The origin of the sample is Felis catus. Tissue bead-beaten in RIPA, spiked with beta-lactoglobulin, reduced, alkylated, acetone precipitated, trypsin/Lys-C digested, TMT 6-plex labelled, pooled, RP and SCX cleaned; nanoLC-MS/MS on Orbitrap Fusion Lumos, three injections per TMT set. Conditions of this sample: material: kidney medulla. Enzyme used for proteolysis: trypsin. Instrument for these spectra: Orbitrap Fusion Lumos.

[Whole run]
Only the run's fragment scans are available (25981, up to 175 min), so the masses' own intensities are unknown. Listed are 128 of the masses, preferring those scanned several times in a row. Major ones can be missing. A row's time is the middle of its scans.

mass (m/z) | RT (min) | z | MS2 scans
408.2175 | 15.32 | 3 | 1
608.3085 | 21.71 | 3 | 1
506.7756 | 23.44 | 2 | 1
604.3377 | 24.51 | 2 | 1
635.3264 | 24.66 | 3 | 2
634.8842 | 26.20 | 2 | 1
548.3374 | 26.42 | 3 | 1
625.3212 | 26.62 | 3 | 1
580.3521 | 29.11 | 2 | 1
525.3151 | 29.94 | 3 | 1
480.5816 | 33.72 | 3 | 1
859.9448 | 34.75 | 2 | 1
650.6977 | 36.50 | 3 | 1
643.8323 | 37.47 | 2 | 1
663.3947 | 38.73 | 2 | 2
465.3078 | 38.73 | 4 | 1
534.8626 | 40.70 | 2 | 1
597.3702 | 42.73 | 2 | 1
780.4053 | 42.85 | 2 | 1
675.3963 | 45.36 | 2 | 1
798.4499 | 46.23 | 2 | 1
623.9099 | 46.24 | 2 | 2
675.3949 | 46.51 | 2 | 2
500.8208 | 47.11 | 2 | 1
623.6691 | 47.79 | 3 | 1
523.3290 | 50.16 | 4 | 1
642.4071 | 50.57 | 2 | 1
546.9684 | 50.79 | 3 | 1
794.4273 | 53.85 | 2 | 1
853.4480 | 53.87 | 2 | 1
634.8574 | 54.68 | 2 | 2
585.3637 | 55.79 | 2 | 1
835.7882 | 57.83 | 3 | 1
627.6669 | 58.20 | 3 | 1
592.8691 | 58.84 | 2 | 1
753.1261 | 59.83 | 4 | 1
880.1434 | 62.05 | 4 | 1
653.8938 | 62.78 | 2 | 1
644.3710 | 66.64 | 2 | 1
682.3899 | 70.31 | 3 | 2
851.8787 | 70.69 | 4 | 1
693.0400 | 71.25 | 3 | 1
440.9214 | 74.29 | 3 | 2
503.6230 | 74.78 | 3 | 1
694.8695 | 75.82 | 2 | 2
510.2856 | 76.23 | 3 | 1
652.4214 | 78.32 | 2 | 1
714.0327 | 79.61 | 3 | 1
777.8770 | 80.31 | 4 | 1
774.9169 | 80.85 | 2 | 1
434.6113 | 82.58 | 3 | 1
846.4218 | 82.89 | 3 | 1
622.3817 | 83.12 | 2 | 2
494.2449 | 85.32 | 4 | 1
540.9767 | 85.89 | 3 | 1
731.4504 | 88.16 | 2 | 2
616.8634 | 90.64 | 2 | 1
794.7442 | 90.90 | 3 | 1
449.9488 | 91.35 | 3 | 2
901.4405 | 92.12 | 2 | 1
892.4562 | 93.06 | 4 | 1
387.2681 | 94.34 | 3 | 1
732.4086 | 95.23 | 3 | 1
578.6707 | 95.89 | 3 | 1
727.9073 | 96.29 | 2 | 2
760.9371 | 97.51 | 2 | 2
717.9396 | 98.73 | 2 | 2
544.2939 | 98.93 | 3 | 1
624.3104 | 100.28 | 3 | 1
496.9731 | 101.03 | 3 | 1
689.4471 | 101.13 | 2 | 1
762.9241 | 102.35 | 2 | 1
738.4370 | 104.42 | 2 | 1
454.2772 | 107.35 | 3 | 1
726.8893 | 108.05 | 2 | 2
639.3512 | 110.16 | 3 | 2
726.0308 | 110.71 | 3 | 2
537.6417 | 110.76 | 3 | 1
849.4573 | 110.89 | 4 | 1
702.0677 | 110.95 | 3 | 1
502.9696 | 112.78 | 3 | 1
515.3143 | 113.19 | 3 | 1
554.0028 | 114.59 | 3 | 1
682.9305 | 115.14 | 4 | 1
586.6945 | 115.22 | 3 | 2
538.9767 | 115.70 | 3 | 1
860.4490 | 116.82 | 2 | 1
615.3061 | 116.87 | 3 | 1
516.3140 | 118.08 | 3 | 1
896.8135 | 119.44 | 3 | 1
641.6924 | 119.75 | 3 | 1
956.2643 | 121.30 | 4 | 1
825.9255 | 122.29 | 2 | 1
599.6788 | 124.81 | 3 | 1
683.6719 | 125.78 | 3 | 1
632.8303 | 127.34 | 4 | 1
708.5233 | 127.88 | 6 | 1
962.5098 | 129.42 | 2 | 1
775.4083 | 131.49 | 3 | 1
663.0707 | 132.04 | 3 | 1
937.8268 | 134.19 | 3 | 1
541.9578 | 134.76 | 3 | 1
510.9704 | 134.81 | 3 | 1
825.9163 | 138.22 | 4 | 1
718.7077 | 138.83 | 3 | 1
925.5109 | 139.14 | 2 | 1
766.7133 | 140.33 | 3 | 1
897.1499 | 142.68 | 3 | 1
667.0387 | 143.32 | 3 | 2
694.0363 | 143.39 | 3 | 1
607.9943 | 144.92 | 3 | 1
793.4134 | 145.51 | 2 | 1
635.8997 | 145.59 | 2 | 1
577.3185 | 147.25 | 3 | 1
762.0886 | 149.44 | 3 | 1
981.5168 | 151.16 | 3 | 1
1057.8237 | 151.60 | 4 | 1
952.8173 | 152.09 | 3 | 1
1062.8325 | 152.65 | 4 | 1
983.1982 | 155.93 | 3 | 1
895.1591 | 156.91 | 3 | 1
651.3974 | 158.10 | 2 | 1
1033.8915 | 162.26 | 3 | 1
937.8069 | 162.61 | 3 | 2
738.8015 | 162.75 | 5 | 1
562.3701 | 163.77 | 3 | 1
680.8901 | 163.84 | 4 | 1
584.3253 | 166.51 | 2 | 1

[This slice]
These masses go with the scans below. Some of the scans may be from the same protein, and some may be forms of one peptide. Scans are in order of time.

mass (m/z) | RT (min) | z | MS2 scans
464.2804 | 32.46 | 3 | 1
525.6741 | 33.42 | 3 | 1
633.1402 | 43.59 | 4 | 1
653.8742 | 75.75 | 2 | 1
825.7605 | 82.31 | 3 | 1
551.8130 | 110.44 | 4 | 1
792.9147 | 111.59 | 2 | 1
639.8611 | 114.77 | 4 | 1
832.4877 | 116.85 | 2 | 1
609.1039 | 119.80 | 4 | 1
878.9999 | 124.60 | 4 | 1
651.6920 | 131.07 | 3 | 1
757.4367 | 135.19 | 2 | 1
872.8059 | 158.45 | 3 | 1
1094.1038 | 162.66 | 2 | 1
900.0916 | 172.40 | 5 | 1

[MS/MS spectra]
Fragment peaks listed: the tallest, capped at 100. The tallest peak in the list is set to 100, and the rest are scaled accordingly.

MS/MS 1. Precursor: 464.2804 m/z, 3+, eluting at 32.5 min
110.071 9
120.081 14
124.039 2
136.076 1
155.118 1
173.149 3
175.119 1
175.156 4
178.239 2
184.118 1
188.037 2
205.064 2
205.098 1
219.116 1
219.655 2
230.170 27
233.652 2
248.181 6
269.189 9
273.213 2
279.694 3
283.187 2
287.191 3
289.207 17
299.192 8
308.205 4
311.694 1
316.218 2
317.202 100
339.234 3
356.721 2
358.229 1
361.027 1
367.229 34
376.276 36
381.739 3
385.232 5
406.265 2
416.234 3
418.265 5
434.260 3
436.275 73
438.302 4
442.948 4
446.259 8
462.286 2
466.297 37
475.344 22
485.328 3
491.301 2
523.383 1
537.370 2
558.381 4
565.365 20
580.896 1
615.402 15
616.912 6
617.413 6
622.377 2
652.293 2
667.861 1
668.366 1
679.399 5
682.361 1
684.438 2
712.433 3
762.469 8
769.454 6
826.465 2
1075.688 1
Ranking:
* (tmt)-HVVFGM(ox)VK(tmt): 99%
Peaks accounted for: 110.071: Imm-H | 120.081: Imm-F | 184.118: b1++ | 230.170: tag ion | 233.652: b2++ | 279.694: y3-CH4SO++ | 283.187: b3++ | 311.694: y3++ | 339.234: a1 | 356.721: b4++ | 367.229: b1 | 376.276: y1 | 385.232: b5++ | 438.302: a2 | 442.948: precursor-CH4SO+++ | 466.297: b2 | 475.344: y2 | 537.370: a3 | 558.381: y3-CH4SO | 565.365: b3 | 615.402: y4-CH4SO | 622.377: y3 | 679.399: y4 | 684.438: a4 | 712.433: b4 | 762.469: y5-CH4SO | 769.454: b5 | 826.465: y5

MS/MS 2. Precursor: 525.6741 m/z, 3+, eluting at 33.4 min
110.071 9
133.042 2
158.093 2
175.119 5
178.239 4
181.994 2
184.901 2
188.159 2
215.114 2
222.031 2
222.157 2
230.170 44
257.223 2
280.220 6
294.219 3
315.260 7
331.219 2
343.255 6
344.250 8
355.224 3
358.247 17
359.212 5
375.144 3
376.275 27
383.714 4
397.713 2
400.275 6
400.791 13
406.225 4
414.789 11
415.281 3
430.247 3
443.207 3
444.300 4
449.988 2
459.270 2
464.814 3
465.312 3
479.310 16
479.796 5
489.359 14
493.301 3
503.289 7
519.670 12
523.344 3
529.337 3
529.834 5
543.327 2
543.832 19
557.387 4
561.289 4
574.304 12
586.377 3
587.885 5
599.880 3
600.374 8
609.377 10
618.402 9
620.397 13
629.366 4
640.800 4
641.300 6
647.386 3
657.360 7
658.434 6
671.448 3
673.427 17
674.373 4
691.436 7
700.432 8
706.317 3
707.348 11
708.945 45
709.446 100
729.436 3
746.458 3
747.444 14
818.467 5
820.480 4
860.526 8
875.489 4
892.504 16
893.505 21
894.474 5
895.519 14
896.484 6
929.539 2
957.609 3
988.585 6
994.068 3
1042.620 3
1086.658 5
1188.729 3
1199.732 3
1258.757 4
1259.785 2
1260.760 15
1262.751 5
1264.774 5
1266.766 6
Ranking:
* (tmt)-K(tmt)QIEELK(tmt): 98%
Peaks accounted for: 230.170: tag ion | 294.219: b1++ | 358.247: b2++ | 376.275: y1 | 414.789: b3++ | 479.310: b4++ | 489.359: y2 | 519.670: precursor-H2O+++ | 543.832: b5++ | 600.374: b6++ | 618.402: y3 | 729.436: y4-H2O | 747.444: y4 | 860.526: y5 | 957.609: b4 | 988.585: y6 | 1086.658: b5 | 1199.732: b6

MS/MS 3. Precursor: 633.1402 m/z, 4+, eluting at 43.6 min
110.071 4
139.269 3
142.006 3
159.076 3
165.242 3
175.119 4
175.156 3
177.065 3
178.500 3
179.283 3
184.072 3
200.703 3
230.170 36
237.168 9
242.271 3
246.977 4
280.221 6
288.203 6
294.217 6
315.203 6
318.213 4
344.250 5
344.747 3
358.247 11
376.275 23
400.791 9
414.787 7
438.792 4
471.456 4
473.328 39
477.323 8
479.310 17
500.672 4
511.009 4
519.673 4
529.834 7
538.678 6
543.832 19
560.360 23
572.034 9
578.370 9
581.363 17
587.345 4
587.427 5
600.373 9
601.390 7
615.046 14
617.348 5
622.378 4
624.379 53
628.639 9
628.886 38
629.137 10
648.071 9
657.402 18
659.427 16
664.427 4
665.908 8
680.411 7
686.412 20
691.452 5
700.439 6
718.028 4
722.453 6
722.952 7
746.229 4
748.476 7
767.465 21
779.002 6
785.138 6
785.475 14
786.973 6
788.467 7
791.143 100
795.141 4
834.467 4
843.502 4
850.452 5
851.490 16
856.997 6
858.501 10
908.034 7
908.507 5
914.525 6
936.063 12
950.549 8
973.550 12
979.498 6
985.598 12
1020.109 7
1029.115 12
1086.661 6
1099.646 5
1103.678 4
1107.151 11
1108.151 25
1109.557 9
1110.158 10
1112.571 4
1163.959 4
Against scan 2, this peptide measures about 954.53 Da heavier. Shared peaks include scan 2's b1++, b2++, b3++, b4++, b5, b5++, b6++ and y1.
Ranking:
* (tmt)-K(tmt)QIEELK(tmt)GQEVSPK(tmt): 99%
Peaks accounted for: 230.170: tag ion | 237.168: y2++ | 294.217: b1++ | 358.247: b2++ | 376.275: y1 | 414.787: b3++ | 473.328: y2 | 479.310: b4++ | 519.673: b7+++ | 538.678: b8+++ | 543.832: b5++ | 560.360: y3 | 581.363: b9+++ | 587.427: b1 | 600.373: b6++ | 624.379: b10+++ | 628.639: precursor-H2O++++ | 628.886: precursor-NH3++++ | 629.137: precursor-NH3++++ 13C | 657.402: b11+++ | 659.427: y4 | 665.908: y8++ | 686.412: b12+++ | 722.453: y9++ | 722.952: y9++ 13C | 779.002: b7++ | 786.973: y10++ | 788.467: y5 | 851.490: y11++ | 908.034: y12++ | 936.063: b10++ | 973.550: y7 | 985.598: b11++ | 1020.109: b12-H2O++ | 1029.115: b12++ | 1086.661: b5

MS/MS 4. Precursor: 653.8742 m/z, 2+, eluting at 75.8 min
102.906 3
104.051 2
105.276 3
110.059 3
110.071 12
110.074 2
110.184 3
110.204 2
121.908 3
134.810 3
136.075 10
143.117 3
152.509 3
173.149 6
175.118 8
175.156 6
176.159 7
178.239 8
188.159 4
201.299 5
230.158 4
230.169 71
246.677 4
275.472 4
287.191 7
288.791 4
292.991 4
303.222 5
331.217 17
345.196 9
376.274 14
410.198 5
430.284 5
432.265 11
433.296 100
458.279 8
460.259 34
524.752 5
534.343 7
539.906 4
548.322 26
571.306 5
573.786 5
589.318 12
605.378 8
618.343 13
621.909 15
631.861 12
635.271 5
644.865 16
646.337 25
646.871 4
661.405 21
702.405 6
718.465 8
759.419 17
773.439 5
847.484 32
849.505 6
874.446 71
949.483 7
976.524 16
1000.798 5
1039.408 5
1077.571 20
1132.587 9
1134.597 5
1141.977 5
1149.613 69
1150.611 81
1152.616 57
Ranking:
* (tmt)-TEWLDGK(tmt): 99%
Peaks accounted for: 230.169: tag ion | 303.222: a1 | 331.217: b1 | 376.274: y1 | 432.265: a2 | 433.296: y2 | 460.259: b2 | 548.322: y3 | 618.343: a3 | 644.865: precursor-H2O++ | 646.337: b3 | 661.405: y4 | 759.419: b4 | 847.484: y5 | 874.446: b5 | 976.524: y6

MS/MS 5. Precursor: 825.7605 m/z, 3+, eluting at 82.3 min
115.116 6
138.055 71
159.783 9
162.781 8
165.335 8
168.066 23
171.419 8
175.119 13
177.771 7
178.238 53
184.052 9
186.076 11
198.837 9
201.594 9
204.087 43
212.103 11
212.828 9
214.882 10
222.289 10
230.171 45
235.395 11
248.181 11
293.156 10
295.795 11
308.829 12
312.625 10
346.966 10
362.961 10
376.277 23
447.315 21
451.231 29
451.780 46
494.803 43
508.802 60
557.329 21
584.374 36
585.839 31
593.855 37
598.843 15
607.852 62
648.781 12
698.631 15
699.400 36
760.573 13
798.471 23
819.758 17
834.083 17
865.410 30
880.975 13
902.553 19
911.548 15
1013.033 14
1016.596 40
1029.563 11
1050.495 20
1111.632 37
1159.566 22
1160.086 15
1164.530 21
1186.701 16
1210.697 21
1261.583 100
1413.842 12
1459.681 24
Ranking:
* (tmt)-K(tmt)WENPTPNNAGLEDFER: 99%
Peaks accounted for: 175.119: y1 | 230.171: tag ion | 451.231: y3 | 451.780: b3++ | 508.802: b4++ | 557.329: b5++ | 598.843: b6-H2O++ | 607.852: b6++ | 819.758: precursor-H2O+++ | 865.410: y7 | 902.553: b3 | 1013.033: b14++ | 1016.596: b4 | 1050.495: y9 | 1164.530: y10 | 1261.583: y11 | 1459.681: y13

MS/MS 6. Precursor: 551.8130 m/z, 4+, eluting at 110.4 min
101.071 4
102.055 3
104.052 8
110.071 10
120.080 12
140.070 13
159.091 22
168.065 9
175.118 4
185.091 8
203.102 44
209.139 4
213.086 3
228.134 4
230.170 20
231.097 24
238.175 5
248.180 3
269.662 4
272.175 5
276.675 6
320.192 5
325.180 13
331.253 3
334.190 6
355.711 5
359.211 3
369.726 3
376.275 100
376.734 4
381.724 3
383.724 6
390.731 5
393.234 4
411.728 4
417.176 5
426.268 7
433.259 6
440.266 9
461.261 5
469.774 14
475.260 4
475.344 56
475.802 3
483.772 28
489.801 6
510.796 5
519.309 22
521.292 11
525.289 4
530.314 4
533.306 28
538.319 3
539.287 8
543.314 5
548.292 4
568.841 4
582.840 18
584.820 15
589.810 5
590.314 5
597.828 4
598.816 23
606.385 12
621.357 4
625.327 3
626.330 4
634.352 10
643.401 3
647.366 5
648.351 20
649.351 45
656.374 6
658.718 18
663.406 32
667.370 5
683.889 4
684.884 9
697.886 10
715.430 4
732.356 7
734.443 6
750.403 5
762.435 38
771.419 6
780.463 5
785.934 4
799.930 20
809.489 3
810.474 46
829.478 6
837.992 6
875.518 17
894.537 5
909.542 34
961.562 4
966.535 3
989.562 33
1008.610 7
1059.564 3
Ranking:
* TEWLDGK(tmt)HVVFGMVK(tmt): 99%
Peaks accounted for: 102.055: Imm-E | 104.052: Imm-M | 110.071: Imm-H | 120.080: Imm-F | 159.091: Imm-W | 203.102: a2 | 213.086: b2-H2O | 230.170: tag ion | 231.097: b2 | 238.175: y2++ | 376.275: y1 | 417.176: b3 | 475.344: y2 | 530.314: internal DGK(tmt) | 589.810: b8-H2O++ | 590.314: b8-H2O++ 13C | 598.816: b8++ | 606.385: y3 | 643.401: internal LDGK(tmt) | 648.351: b9++ | 658.718: y13+++ | 663.406: y4 | 667.370: internal DGK(tmt)H | 697.886: b10++ | 771.419: b11++ | 799.930: b12++ | 810.474: y5 | 829.478: y11-NH3++ | 837.992: y11++ | 894.537: y12++ | 909.542: y6 | 1008.610: y7 | 1059.564: b7

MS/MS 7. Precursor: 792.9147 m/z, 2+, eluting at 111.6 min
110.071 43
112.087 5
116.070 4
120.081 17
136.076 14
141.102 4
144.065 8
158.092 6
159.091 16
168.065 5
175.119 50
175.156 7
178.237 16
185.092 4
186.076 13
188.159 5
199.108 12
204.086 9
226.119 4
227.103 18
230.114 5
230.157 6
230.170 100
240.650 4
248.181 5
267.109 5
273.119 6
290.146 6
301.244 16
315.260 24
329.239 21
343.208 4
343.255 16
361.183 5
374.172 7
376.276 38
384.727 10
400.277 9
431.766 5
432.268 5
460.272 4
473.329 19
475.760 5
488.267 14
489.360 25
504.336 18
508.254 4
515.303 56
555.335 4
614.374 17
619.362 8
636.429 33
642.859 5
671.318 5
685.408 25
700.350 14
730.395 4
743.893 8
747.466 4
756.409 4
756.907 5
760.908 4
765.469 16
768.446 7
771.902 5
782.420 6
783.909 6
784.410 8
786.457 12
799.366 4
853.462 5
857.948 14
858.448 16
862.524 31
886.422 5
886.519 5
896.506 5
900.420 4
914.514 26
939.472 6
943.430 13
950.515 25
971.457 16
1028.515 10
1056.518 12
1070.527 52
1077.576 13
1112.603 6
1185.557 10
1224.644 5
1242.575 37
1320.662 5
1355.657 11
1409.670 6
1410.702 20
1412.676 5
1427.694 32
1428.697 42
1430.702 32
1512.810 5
Ranking:
* (tmt)-IGDVATQYFADR: 99%
Peaks accounted for: 112.087: Imm-R-NH3 | 120.081: Imm-F | 136.076: Imm-Y | 158.092: y1-NH3 | 175.119: y1 | 230.170: tag ion | 273.119: y2-NH3 | 290.146: y2 | 315.260: a1 | 343.255: b1 | 361.183: y3 | 400.277: b2 | 508.254: y4 | 515.303: b3 | 614.374: b4 | 671.318: y5 | 685.408: b5 | 768.446: b6-H2O | 783.909: precursor-H2O++ | 784.410: precursor-H2O++ 13C | 786.457: b6 | 799.366: y6 | 886.519: a7 | 896.506: b7-H2O | 900.420: y7 | 914.514: b7 | 971.457: y8 | 1070.527: y9 | 1077.576: b8 | 1185.557: y10 | 1224.644: b9 | 1242.575: y11 | 1410.702: b11

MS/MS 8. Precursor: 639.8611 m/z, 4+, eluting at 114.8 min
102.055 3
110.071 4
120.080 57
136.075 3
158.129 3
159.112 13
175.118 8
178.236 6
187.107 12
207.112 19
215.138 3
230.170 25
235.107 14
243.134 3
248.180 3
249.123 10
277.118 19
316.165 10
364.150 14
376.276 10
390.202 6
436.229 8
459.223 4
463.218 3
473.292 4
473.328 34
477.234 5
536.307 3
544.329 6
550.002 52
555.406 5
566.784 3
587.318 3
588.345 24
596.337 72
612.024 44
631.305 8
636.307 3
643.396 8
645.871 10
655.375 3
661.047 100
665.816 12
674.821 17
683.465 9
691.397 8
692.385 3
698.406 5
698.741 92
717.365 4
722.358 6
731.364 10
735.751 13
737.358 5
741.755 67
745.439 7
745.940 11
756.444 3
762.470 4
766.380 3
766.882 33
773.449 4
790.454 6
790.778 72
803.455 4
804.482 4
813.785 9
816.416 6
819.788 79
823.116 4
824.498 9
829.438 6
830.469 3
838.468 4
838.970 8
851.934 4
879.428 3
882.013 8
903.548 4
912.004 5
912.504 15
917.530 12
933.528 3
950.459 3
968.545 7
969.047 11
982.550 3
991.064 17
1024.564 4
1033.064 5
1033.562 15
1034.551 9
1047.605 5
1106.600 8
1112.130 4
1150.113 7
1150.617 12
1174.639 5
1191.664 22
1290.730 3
Ranking:
* VSFELFADK(tmt)VPK(tmt)TAENFR: 99%
Peaks accounted for: 102.055: Imm-E | 120.080: Imm-F | 159.112: a2 | 175.118: y1 | 187.107: b2 | 207.112: internal SF-CO | 215.138: internal EL-CO | 230.170: tag ion | 235.107: internal SF | 243.134: internal EL | 249.123: internal FE-CO | 277.118: internal FE | 316.165: b3-H2O | 364.150: internal SFE | 390.202: internal FEL | 436.229: y3 | 463.218: b4 | 473.292: internal DK(tmt) | 477.234: internal SFEL | 544.329: internal ADK(tmt) | 550.002: y10+++ | 588.345: y11+++ | 596.337: y8++ | 612.024: y12+++ | 636.307: y5 | 643.396: internal ADK(tmt)V | 645.871: y9++ | 661.047: y13+++ | 691.397: internal FADK(tmt) | 698.741: y14+++ | 737.358: y6 | 741.755: y15+++ | 756.444: internal PK(tmt)TAE | 790.778: y16+++ | 819.788: y17+++ | 824.498: y10++ | 882.013: y11++ | 917.530: y12++ | 982.550: y13-NH3++ | 991.064: y13++ | 1047.605: y14++ | 1112.130: y15++ | 1174.639: y8-NH3 | 1191.664: y8 | 1290.730: y9

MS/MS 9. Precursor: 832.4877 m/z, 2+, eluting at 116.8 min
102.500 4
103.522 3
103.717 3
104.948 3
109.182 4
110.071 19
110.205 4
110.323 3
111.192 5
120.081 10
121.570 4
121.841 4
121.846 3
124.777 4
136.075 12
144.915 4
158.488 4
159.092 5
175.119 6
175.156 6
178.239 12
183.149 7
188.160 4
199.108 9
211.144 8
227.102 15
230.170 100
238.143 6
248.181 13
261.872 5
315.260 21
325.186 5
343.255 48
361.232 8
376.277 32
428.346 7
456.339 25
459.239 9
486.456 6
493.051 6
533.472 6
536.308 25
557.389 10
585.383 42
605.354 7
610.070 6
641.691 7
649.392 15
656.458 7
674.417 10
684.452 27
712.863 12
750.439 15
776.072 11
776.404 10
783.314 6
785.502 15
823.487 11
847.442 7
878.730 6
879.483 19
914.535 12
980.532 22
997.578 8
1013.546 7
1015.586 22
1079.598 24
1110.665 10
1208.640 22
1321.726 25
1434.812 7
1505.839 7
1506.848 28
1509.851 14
Ranking:
* (tmt)-LIEVTETIC(cam)K(tmt): 99%
Peaks accounted for: 230.170: tag ion | 315.260: a1 | 343.255: b1 | 376.277: y1 | 428.346: a2 | 456.339: b2 | 536.308: y2 | 557.389: a3 | 585.383: b3 | 649.392: y3 | 656.458: a4 | 684.452: b4 | 750.439: y4 | 785.502: b5 | 823.487: precursor-H2O++ | 879.483: y5 | 914.535: b6 | 980.532: y6 | 997.578: b7-H2O | 1015.586: b7 | 1079.598: y7 | 1110.665: b8-H2O | 1208.640: y8 | 1321.726: y9

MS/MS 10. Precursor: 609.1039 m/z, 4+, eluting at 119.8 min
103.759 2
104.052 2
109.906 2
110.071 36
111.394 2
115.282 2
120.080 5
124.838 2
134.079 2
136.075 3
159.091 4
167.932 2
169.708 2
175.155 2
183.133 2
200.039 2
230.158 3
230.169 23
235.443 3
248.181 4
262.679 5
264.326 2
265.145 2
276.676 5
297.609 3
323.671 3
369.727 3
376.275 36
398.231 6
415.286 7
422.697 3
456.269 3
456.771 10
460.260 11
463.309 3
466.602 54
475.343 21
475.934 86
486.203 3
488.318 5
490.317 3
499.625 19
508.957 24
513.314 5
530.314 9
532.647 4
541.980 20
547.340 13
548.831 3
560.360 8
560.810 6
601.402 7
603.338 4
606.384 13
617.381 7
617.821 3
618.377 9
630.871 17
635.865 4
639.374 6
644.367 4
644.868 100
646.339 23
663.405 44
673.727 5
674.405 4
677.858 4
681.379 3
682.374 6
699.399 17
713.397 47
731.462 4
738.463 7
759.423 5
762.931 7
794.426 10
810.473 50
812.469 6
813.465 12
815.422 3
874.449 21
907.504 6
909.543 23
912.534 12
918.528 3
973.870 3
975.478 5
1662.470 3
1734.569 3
Compared with scan 6, the neutral mass is about 229.16 Da heavier. Shared peaks include scan 6's y1, y2, y3, y4, y5 and y6. Shifted by that mass, divided by the ion's charge: scan 6's b2 to 460.260, b3 to 646.339, b8++ to 713.397, b9++ to 762.931, b10++ to 812.469.
Ranking:
* (tmt)-TEWLDGK(tmt)HVVFGMVK(tmt): 99%
Peaks accounted for: 104.052: Imm-M | 110.071: Imm-H | 120.080: Imm-F | 159.091: Imm-W | 230.169: tag ion | 376.275: y1 | 415.286: internal GK(tmt) | 460.260: b2 | 475.343: y2 | 475.934: b8+++ | 508.957: b9+++ | 530.314: internal DGK(tmt) | 541.980: b10+++ | 606.384: y3 | 635.865: b7-H2O++ | 644.868: b7++ | 646.339: b3 | 663.405: y4 | 713.397: b8++ | 759.423: b4 | 762.931: b9++ | 810.473: y5 | 812.469: b10++ | 874.449: b5 | 909.543: y6

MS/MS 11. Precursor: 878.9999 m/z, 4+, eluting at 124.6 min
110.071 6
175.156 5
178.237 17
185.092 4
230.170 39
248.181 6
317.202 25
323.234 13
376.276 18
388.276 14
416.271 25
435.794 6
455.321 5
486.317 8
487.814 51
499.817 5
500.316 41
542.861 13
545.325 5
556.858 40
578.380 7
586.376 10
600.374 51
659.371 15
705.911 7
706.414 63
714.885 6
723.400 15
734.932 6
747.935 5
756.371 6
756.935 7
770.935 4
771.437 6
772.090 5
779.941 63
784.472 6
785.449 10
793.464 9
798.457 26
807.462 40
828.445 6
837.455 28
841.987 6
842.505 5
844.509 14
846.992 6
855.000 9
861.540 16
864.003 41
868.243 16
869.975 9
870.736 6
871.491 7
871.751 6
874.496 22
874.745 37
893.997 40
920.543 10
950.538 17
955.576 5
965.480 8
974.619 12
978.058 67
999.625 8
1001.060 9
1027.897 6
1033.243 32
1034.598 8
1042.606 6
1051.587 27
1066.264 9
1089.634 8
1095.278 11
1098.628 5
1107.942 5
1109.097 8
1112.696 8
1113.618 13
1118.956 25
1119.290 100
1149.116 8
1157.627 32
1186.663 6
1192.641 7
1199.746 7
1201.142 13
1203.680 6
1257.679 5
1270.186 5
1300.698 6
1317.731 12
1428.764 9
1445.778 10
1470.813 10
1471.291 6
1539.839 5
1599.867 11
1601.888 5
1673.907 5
Ranking:
* (tmt)-SVPK(tmt)EISPDTTLLDLQNNDISELRK(tmt): 99%
Peaks accounted for: 185.092: internal SP | 230.170: tag ion | 317.202: b1 | 323.234: y3++ | 376.276: y1 | 388.276: a2 | 416.271: b2 | 435.794: b4++ | 455.321: internal PK(tmt) | 487.814: y6++ | 500.316: b5++ | 545.325: y7++ | 556.858: b6++ | 600.374: b7++ | 659.371: y9++ | 706.414: b9++ | 714.885: y10-NH3++ | 723.400: y10++ | 747.935: b10-H2O++ | 756.935: b10++ | 770.935: y11-H2O++ | 771.437: y11-H2O++ 13C | 772.090: y18+++ | 779.941: y11++ | 784.472: internal PK(tmt)EIS | 798.457: b11-H2O++ | 807.462: b11++ | 828.445: y12-H2O++ | 837.455: y12++ | 844.509: y5-NH3 | 855.000: b12-H2O++ | 861.540: y5 | 864.003: b12++ | 874.496: precursor-H2O++++ | 874.745: precursor-NH3++++ | 893.997: y13++ | 920.543: b13++ | 950.538: y14++ | 974.619: y6 | 978.058: b14++ | 999.625: b5 | 1001.060: y15++ | 1033.243: y23+++ | 1034.598: b15++ | 1051.587: y16++ | 1066.264: y24+++ | 1098.628: b16++ | 1109.097: y17++ | 1149.116: y18-NH3++ | 1157.627: y18++ | 1186.663: y8-NH3 | 1199.746: b7 | 1201.142: y19++ | 1203.680: y8 | 1257.679: y20++ | 1270.186: b19++ | 1300.698: y9-NH3 | 1317.731: y9 | 1428.764: y10-NH3 | 1445.778: y10 | 1673.907: y12

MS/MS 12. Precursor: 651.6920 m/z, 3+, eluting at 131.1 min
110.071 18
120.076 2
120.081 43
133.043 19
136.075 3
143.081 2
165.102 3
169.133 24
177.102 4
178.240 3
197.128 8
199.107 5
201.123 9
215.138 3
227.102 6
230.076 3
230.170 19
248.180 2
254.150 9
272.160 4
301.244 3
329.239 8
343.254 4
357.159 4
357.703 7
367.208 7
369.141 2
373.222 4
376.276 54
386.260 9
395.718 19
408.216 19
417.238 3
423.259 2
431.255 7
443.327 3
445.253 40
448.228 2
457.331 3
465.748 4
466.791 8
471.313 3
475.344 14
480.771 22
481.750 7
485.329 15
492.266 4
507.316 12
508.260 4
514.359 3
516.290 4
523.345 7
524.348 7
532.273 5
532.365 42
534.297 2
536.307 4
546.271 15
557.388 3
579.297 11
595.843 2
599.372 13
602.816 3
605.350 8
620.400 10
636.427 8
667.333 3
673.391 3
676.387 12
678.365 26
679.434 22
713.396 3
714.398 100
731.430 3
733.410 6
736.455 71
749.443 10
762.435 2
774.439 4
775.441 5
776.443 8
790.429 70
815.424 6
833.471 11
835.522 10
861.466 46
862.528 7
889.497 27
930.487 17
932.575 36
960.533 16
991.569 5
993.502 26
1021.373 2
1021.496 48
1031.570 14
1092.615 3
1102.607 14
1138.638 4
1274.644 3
Ranking:
* (tmt)-VGVNDFC(cam)PVGFGVK(tmt): 99%
Peaks accounted for: 120.081: Imm-F | 133.043: Imm-C(cam) | 169.133: internal PV-CO | 197.128: internal PV | 230.076: internal ND | 230.170: tag ion | 254.150: internal PVG | 301.244: a1 | 329.239: b1 | 357.159: internal C(cam)PV | 376.276: y1 | 386.260: b2 | 457.331: a3 | 466.791: y7++ | 475.344: y2 | 485.329: b3 | 532.365: y3 | 599.372: b4 | 679.434: y4 | 714.398: b5 | 736.455: y5 | 833.471: a6 | 835.522: y6 | 861.466: b6 | 932.575: y7 | 993.502: a7 | 1021.496: b7 | 1092.615: y8 | 1274.644: b10
Further peaks fit a co-eluting peptide: (tmt)-IVAC(cam)TLSNPELFK(tmt) [z=3] - 523.345: y2 | 636.427: y3 | 673.391: b4 | 774.439: b5 | 862.528: y5

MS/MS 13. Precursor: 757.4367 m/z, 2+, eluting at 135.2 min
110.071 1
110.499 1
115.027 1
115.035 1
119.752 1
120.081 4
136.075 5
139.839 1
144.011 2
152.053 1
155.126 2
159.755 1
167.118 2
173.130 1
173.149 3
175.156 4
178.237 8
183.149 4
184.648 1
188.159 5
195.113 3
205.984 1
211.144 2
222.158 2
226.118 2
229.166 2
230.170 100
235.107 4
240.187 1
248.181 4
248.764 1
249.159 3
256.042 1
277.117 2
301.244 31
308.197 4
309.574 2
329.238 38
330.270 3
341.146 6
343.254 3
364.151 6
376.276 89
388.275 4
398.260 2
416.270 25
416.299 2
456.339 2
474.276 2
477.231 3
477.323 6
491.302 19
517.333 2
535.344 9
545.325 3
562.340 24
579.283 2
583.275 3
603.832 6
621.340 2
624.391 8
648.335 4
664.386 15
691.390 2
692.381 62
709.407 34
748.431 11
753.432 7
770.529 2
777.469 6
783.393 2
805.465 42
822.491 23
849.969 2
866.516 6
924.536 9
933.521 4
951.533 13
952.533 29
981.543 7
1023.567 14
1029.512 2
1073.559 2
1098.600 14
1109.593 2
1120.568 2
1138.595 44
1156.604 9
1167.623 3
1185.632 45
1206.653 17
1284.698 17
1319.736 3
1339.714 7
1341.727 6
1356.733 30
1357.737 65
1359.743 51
Ranking:
* (tmt)-VSFELFADK(tmt): 99%
Peaks accounted for: 120.081: Imm-F | 230.170: tag ion | 235.107: internal SF | 277.117: internal FE | 301.244: a1 | 329.238: b1 | 364.151: internal SFE | 376.276: y1 | 388.275: a2 | 398.260: b2-H2O | 416.270: b2 | 474.276: y2-NH3 | 477.231: internal SFEL | 491.302: y2 | 535.344: a3 | 545.325: b3-H2O | 562.340: y3 | 664.386: a4 | 691.390: y4-H2O | 692.381: b4 | 709.407: y4 | 748.431: precursor-H2O++ | 777.469: a5 | 805.465: b5 | 822.491: y5 | 924.536: a6 | 933.521: y6-H2O | 951.533: y6 | 952.533: b6 | 1023.567: b7 | 1098.600: y7 | 1138.595: b8 | 1167.623: y8-H2O | 1185.632: y8

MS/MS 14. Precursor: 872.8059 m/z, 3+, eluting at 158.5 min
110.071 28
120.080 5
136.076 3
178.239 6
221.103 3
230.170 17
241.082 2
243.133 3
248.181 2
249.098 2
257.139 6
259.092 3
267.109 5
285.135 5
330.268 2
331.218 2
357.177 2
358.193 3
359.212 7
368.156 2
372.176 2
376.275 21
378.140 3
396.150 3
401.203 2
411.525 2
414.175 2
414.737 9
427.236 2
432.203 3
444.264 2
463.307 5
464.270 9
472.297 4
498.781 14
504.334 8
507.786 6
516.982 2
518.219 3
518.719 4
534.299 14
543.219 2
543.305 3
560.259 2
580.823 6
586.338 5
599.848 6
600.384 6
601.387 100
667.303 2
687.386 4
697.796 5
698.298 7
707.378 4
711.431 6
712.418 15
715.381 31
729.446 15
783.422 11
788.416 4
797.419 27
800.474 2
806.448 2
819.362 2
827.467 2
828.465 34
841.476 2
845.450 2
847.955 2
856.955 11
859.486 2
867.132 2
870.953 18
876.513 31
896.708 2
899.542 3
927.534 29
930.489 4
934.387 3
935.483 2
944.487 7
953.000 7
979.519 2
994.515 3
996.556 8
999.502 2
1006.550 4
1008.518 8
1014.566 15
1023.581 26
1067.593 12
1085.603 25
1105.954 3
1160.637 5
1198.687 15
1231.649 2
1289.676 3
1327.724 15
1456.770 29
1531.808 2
Ranking:
* (tmt)-ELNELVSAIEEHFFQPQK(tmt): 99%
Peaks accounted for: 110.071: Imm-H | 120.080: Imm-F | 230.170: tag ion | 241.082: internal EE-H2O | 243.133: internal EL | 249.098: internal EH-H2O | 257.139: internal HF-CO | 259.092: internal EE | 267.109: internal EH | 285.135: internal HF | 331.218: a1 | 357.177: internal LNE | 359.212: b1 | 372.176: internal IEE | 376.275: y1 | 378.140: internal EEH-H2O | 396.150: internal EEH | 401.203: internal SAIE | 414.175: internal EHF | 432.203: internal HFF | 472.297: b2 | 504.334: y2 | 543.219: internal EEHF | 560.259: internal HFFQ | 580.823: y7++ | 586.338: b3 | 601.387: y3 | 687.386: a4 | 711.431: y4-H2O | 712.418: y4-NH3 | 715.381: b4 | 729.446: y4 | 788.416: b12-H2O++ | 797.419: b12++ | 800.474: a5 | 828.465: b5 | 845.450: y12++ | 859.486: y5-NH3 | 867.132: precursor-NH3+++ | 870.953: b13++ | 876.513: y5 | 899.542: a6 | 927.534: b6 | 935.483: b14-H2O++ | 944.487: b14++ | 996.556: b7-H2O | 999.502: b15-H2O++ | 1006.550: y6-NH3 | 1008.518: b15++ | 1014.566: b7 | 1023.581: y6 | 1067.593: b8-H2O | 1085.603: b8 | 1160.637: y7 | 1198.687: b9 | 1289.676: y8 | 1327.724: b10 | 1456.770: b11 | 1531.808: y10

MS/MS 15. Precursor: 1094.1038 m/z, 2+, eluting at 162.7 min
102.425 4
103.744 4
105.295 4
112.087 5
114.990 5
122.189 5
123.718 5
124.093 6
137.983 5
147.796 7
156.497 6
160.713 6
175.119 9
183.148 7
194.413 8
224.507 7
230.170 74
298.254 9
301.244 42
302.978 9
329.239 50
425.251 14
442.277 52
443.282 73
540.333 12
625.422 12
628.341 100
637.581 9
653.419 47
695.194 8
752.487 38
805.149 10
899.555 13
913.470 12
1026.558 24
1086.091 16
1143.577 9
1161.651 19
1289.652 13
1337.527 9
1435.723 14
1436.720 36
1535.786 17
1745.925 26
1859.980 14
Ranking:
* (tmt)-VNPIVFFDIAVDGEPLGR: 99%
Peaks accounted for: 112.087: Imm-R-NH3 | 175.119: y1 | 230.170: tag ion | 301.244: a1 | 329.239: b1 | 425.251: y4-NH3 | 442.277: y4 | 443.282: b2 | 540.333: b3 | 625.422: a4 | 628.341: y6 | 653.419: b4 | 752.487: b5 | 899.555: b6 | 913.470: y9 | 1026.558: y10 | 1161.651: b8 | 1435.723: y13 | 1745.925: b14

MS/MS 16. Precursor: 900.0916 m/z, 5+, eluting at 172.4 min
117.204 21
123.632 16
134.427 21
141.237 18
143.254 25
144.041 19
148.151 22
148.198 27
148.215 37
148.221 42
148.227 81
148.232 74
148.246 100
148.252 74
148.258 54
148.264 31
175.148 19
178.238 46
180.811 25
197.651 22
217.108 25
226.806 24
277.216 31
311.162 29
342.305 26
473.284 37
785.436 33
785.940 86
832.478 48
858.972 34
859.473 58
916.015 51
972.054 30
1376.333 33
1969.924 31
Ranking:
* (tmt)-FADVLGLEEEALGSVPAPAC(cam)ALLLLFPLTAQHEN(deam)FRK(tmt): 15%
* (tmt)-FADVLGLEEEALGSVPAPAC(cam)ALLLLFPLTAQHENFRK(tmt) selected as M+1: 15%
* (tmt)-FADVLGLEEEALGSVPAPAC(cam)ALLLLFPLTAQ(deam)HENFRK(tmt): 10%
Fragments explained for the first candidate: 785.940: y11++ | 832.478: b6 | 859.473: y12++ | 916.015: y13++

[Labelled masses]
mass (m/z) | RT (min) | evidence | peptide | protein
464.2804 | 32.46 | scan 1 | (tmt)-HVVFGM(ox)VK(tmt) | PPIA
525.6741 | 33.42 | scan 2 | (tmt)-K(tmt)QIEELK(tmt) | UCHL1
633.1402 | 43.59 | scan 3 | (tmt)-K(tmt)QIEELK(tmt)GQEVSPK(tmt) | UCHL1
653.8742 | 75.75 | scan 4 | (tmt)-TEWLDGK(tmt) | PPIA
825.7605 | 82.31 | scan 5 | (tmt)-K(tmt)WENPTPNNAGLEDFER | a variant or close relative of PRKACA
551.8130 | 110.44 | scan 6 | TEWLDGK(tmt)HVVFGMVK(tmt) | PPIA
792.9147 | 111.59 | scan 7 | (tmt)-IGDVATQYFADR | CCT7
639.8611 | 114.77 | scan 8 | VSFELFADK(tmt)VPK(tmt)TAENFR | a variant or close relative of PPIA
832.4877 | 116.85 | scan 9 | (tmt)-LIEVTETIC(cam)K(tmt) | CNPY3
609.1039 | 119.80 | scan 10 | (tmt)-TEWLDGK(tmt)HVVFGMVK(tmt) | PPIA
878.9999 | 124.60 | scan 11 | (tmt)-SVPK(tmt)EISPDTTLLDLQNNDISELRK(tmt) | ATP2B3
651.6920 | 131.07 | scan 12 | (tmt)-VGVNDFC(cam)PVGFGVK(tmt) | ATP2B3
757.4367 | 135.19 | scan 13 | (tmt)-VSFELFADK(tmt) | a variant or close relative of PPIA
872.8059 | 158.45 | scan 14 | (tmt)-ELNELVSAIEEHFFQPQK(tmt) | PGM2
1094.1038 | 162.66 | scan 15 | (tmt)-VNPIVFFDIAVDGEPLGR | PPIA
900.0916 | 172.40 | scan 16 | (tmt)-FADVLGLEEEALGSVPAPAC(cam)ALLLLFPLTAQHEN(deam)FRK(tmt) (only a guess) | UCHL1, if the peptide is right

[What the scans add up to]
- Scans 1, 4, 6, 8, 10, 13 and 15: 6 peptides of Peptidyl-prolyl cis-trans isomerase A (PPIA, Q8HXS3) or of its close relatives.
- Scans 2 and 3: 2 peptides of Ubiquitin carboxyl-terminal hydrolase (UCHL1, A0ABI7ZPN9). These scans cover residues 189-202 of its 347 residues. Scan 16 may belong here too.
- Scans 11 and 12: 2 peptides of Biglycan (ATP2B3, A0ABI7VSF1). These scans cover residues 176-200 and 408-421 of its 461 residues.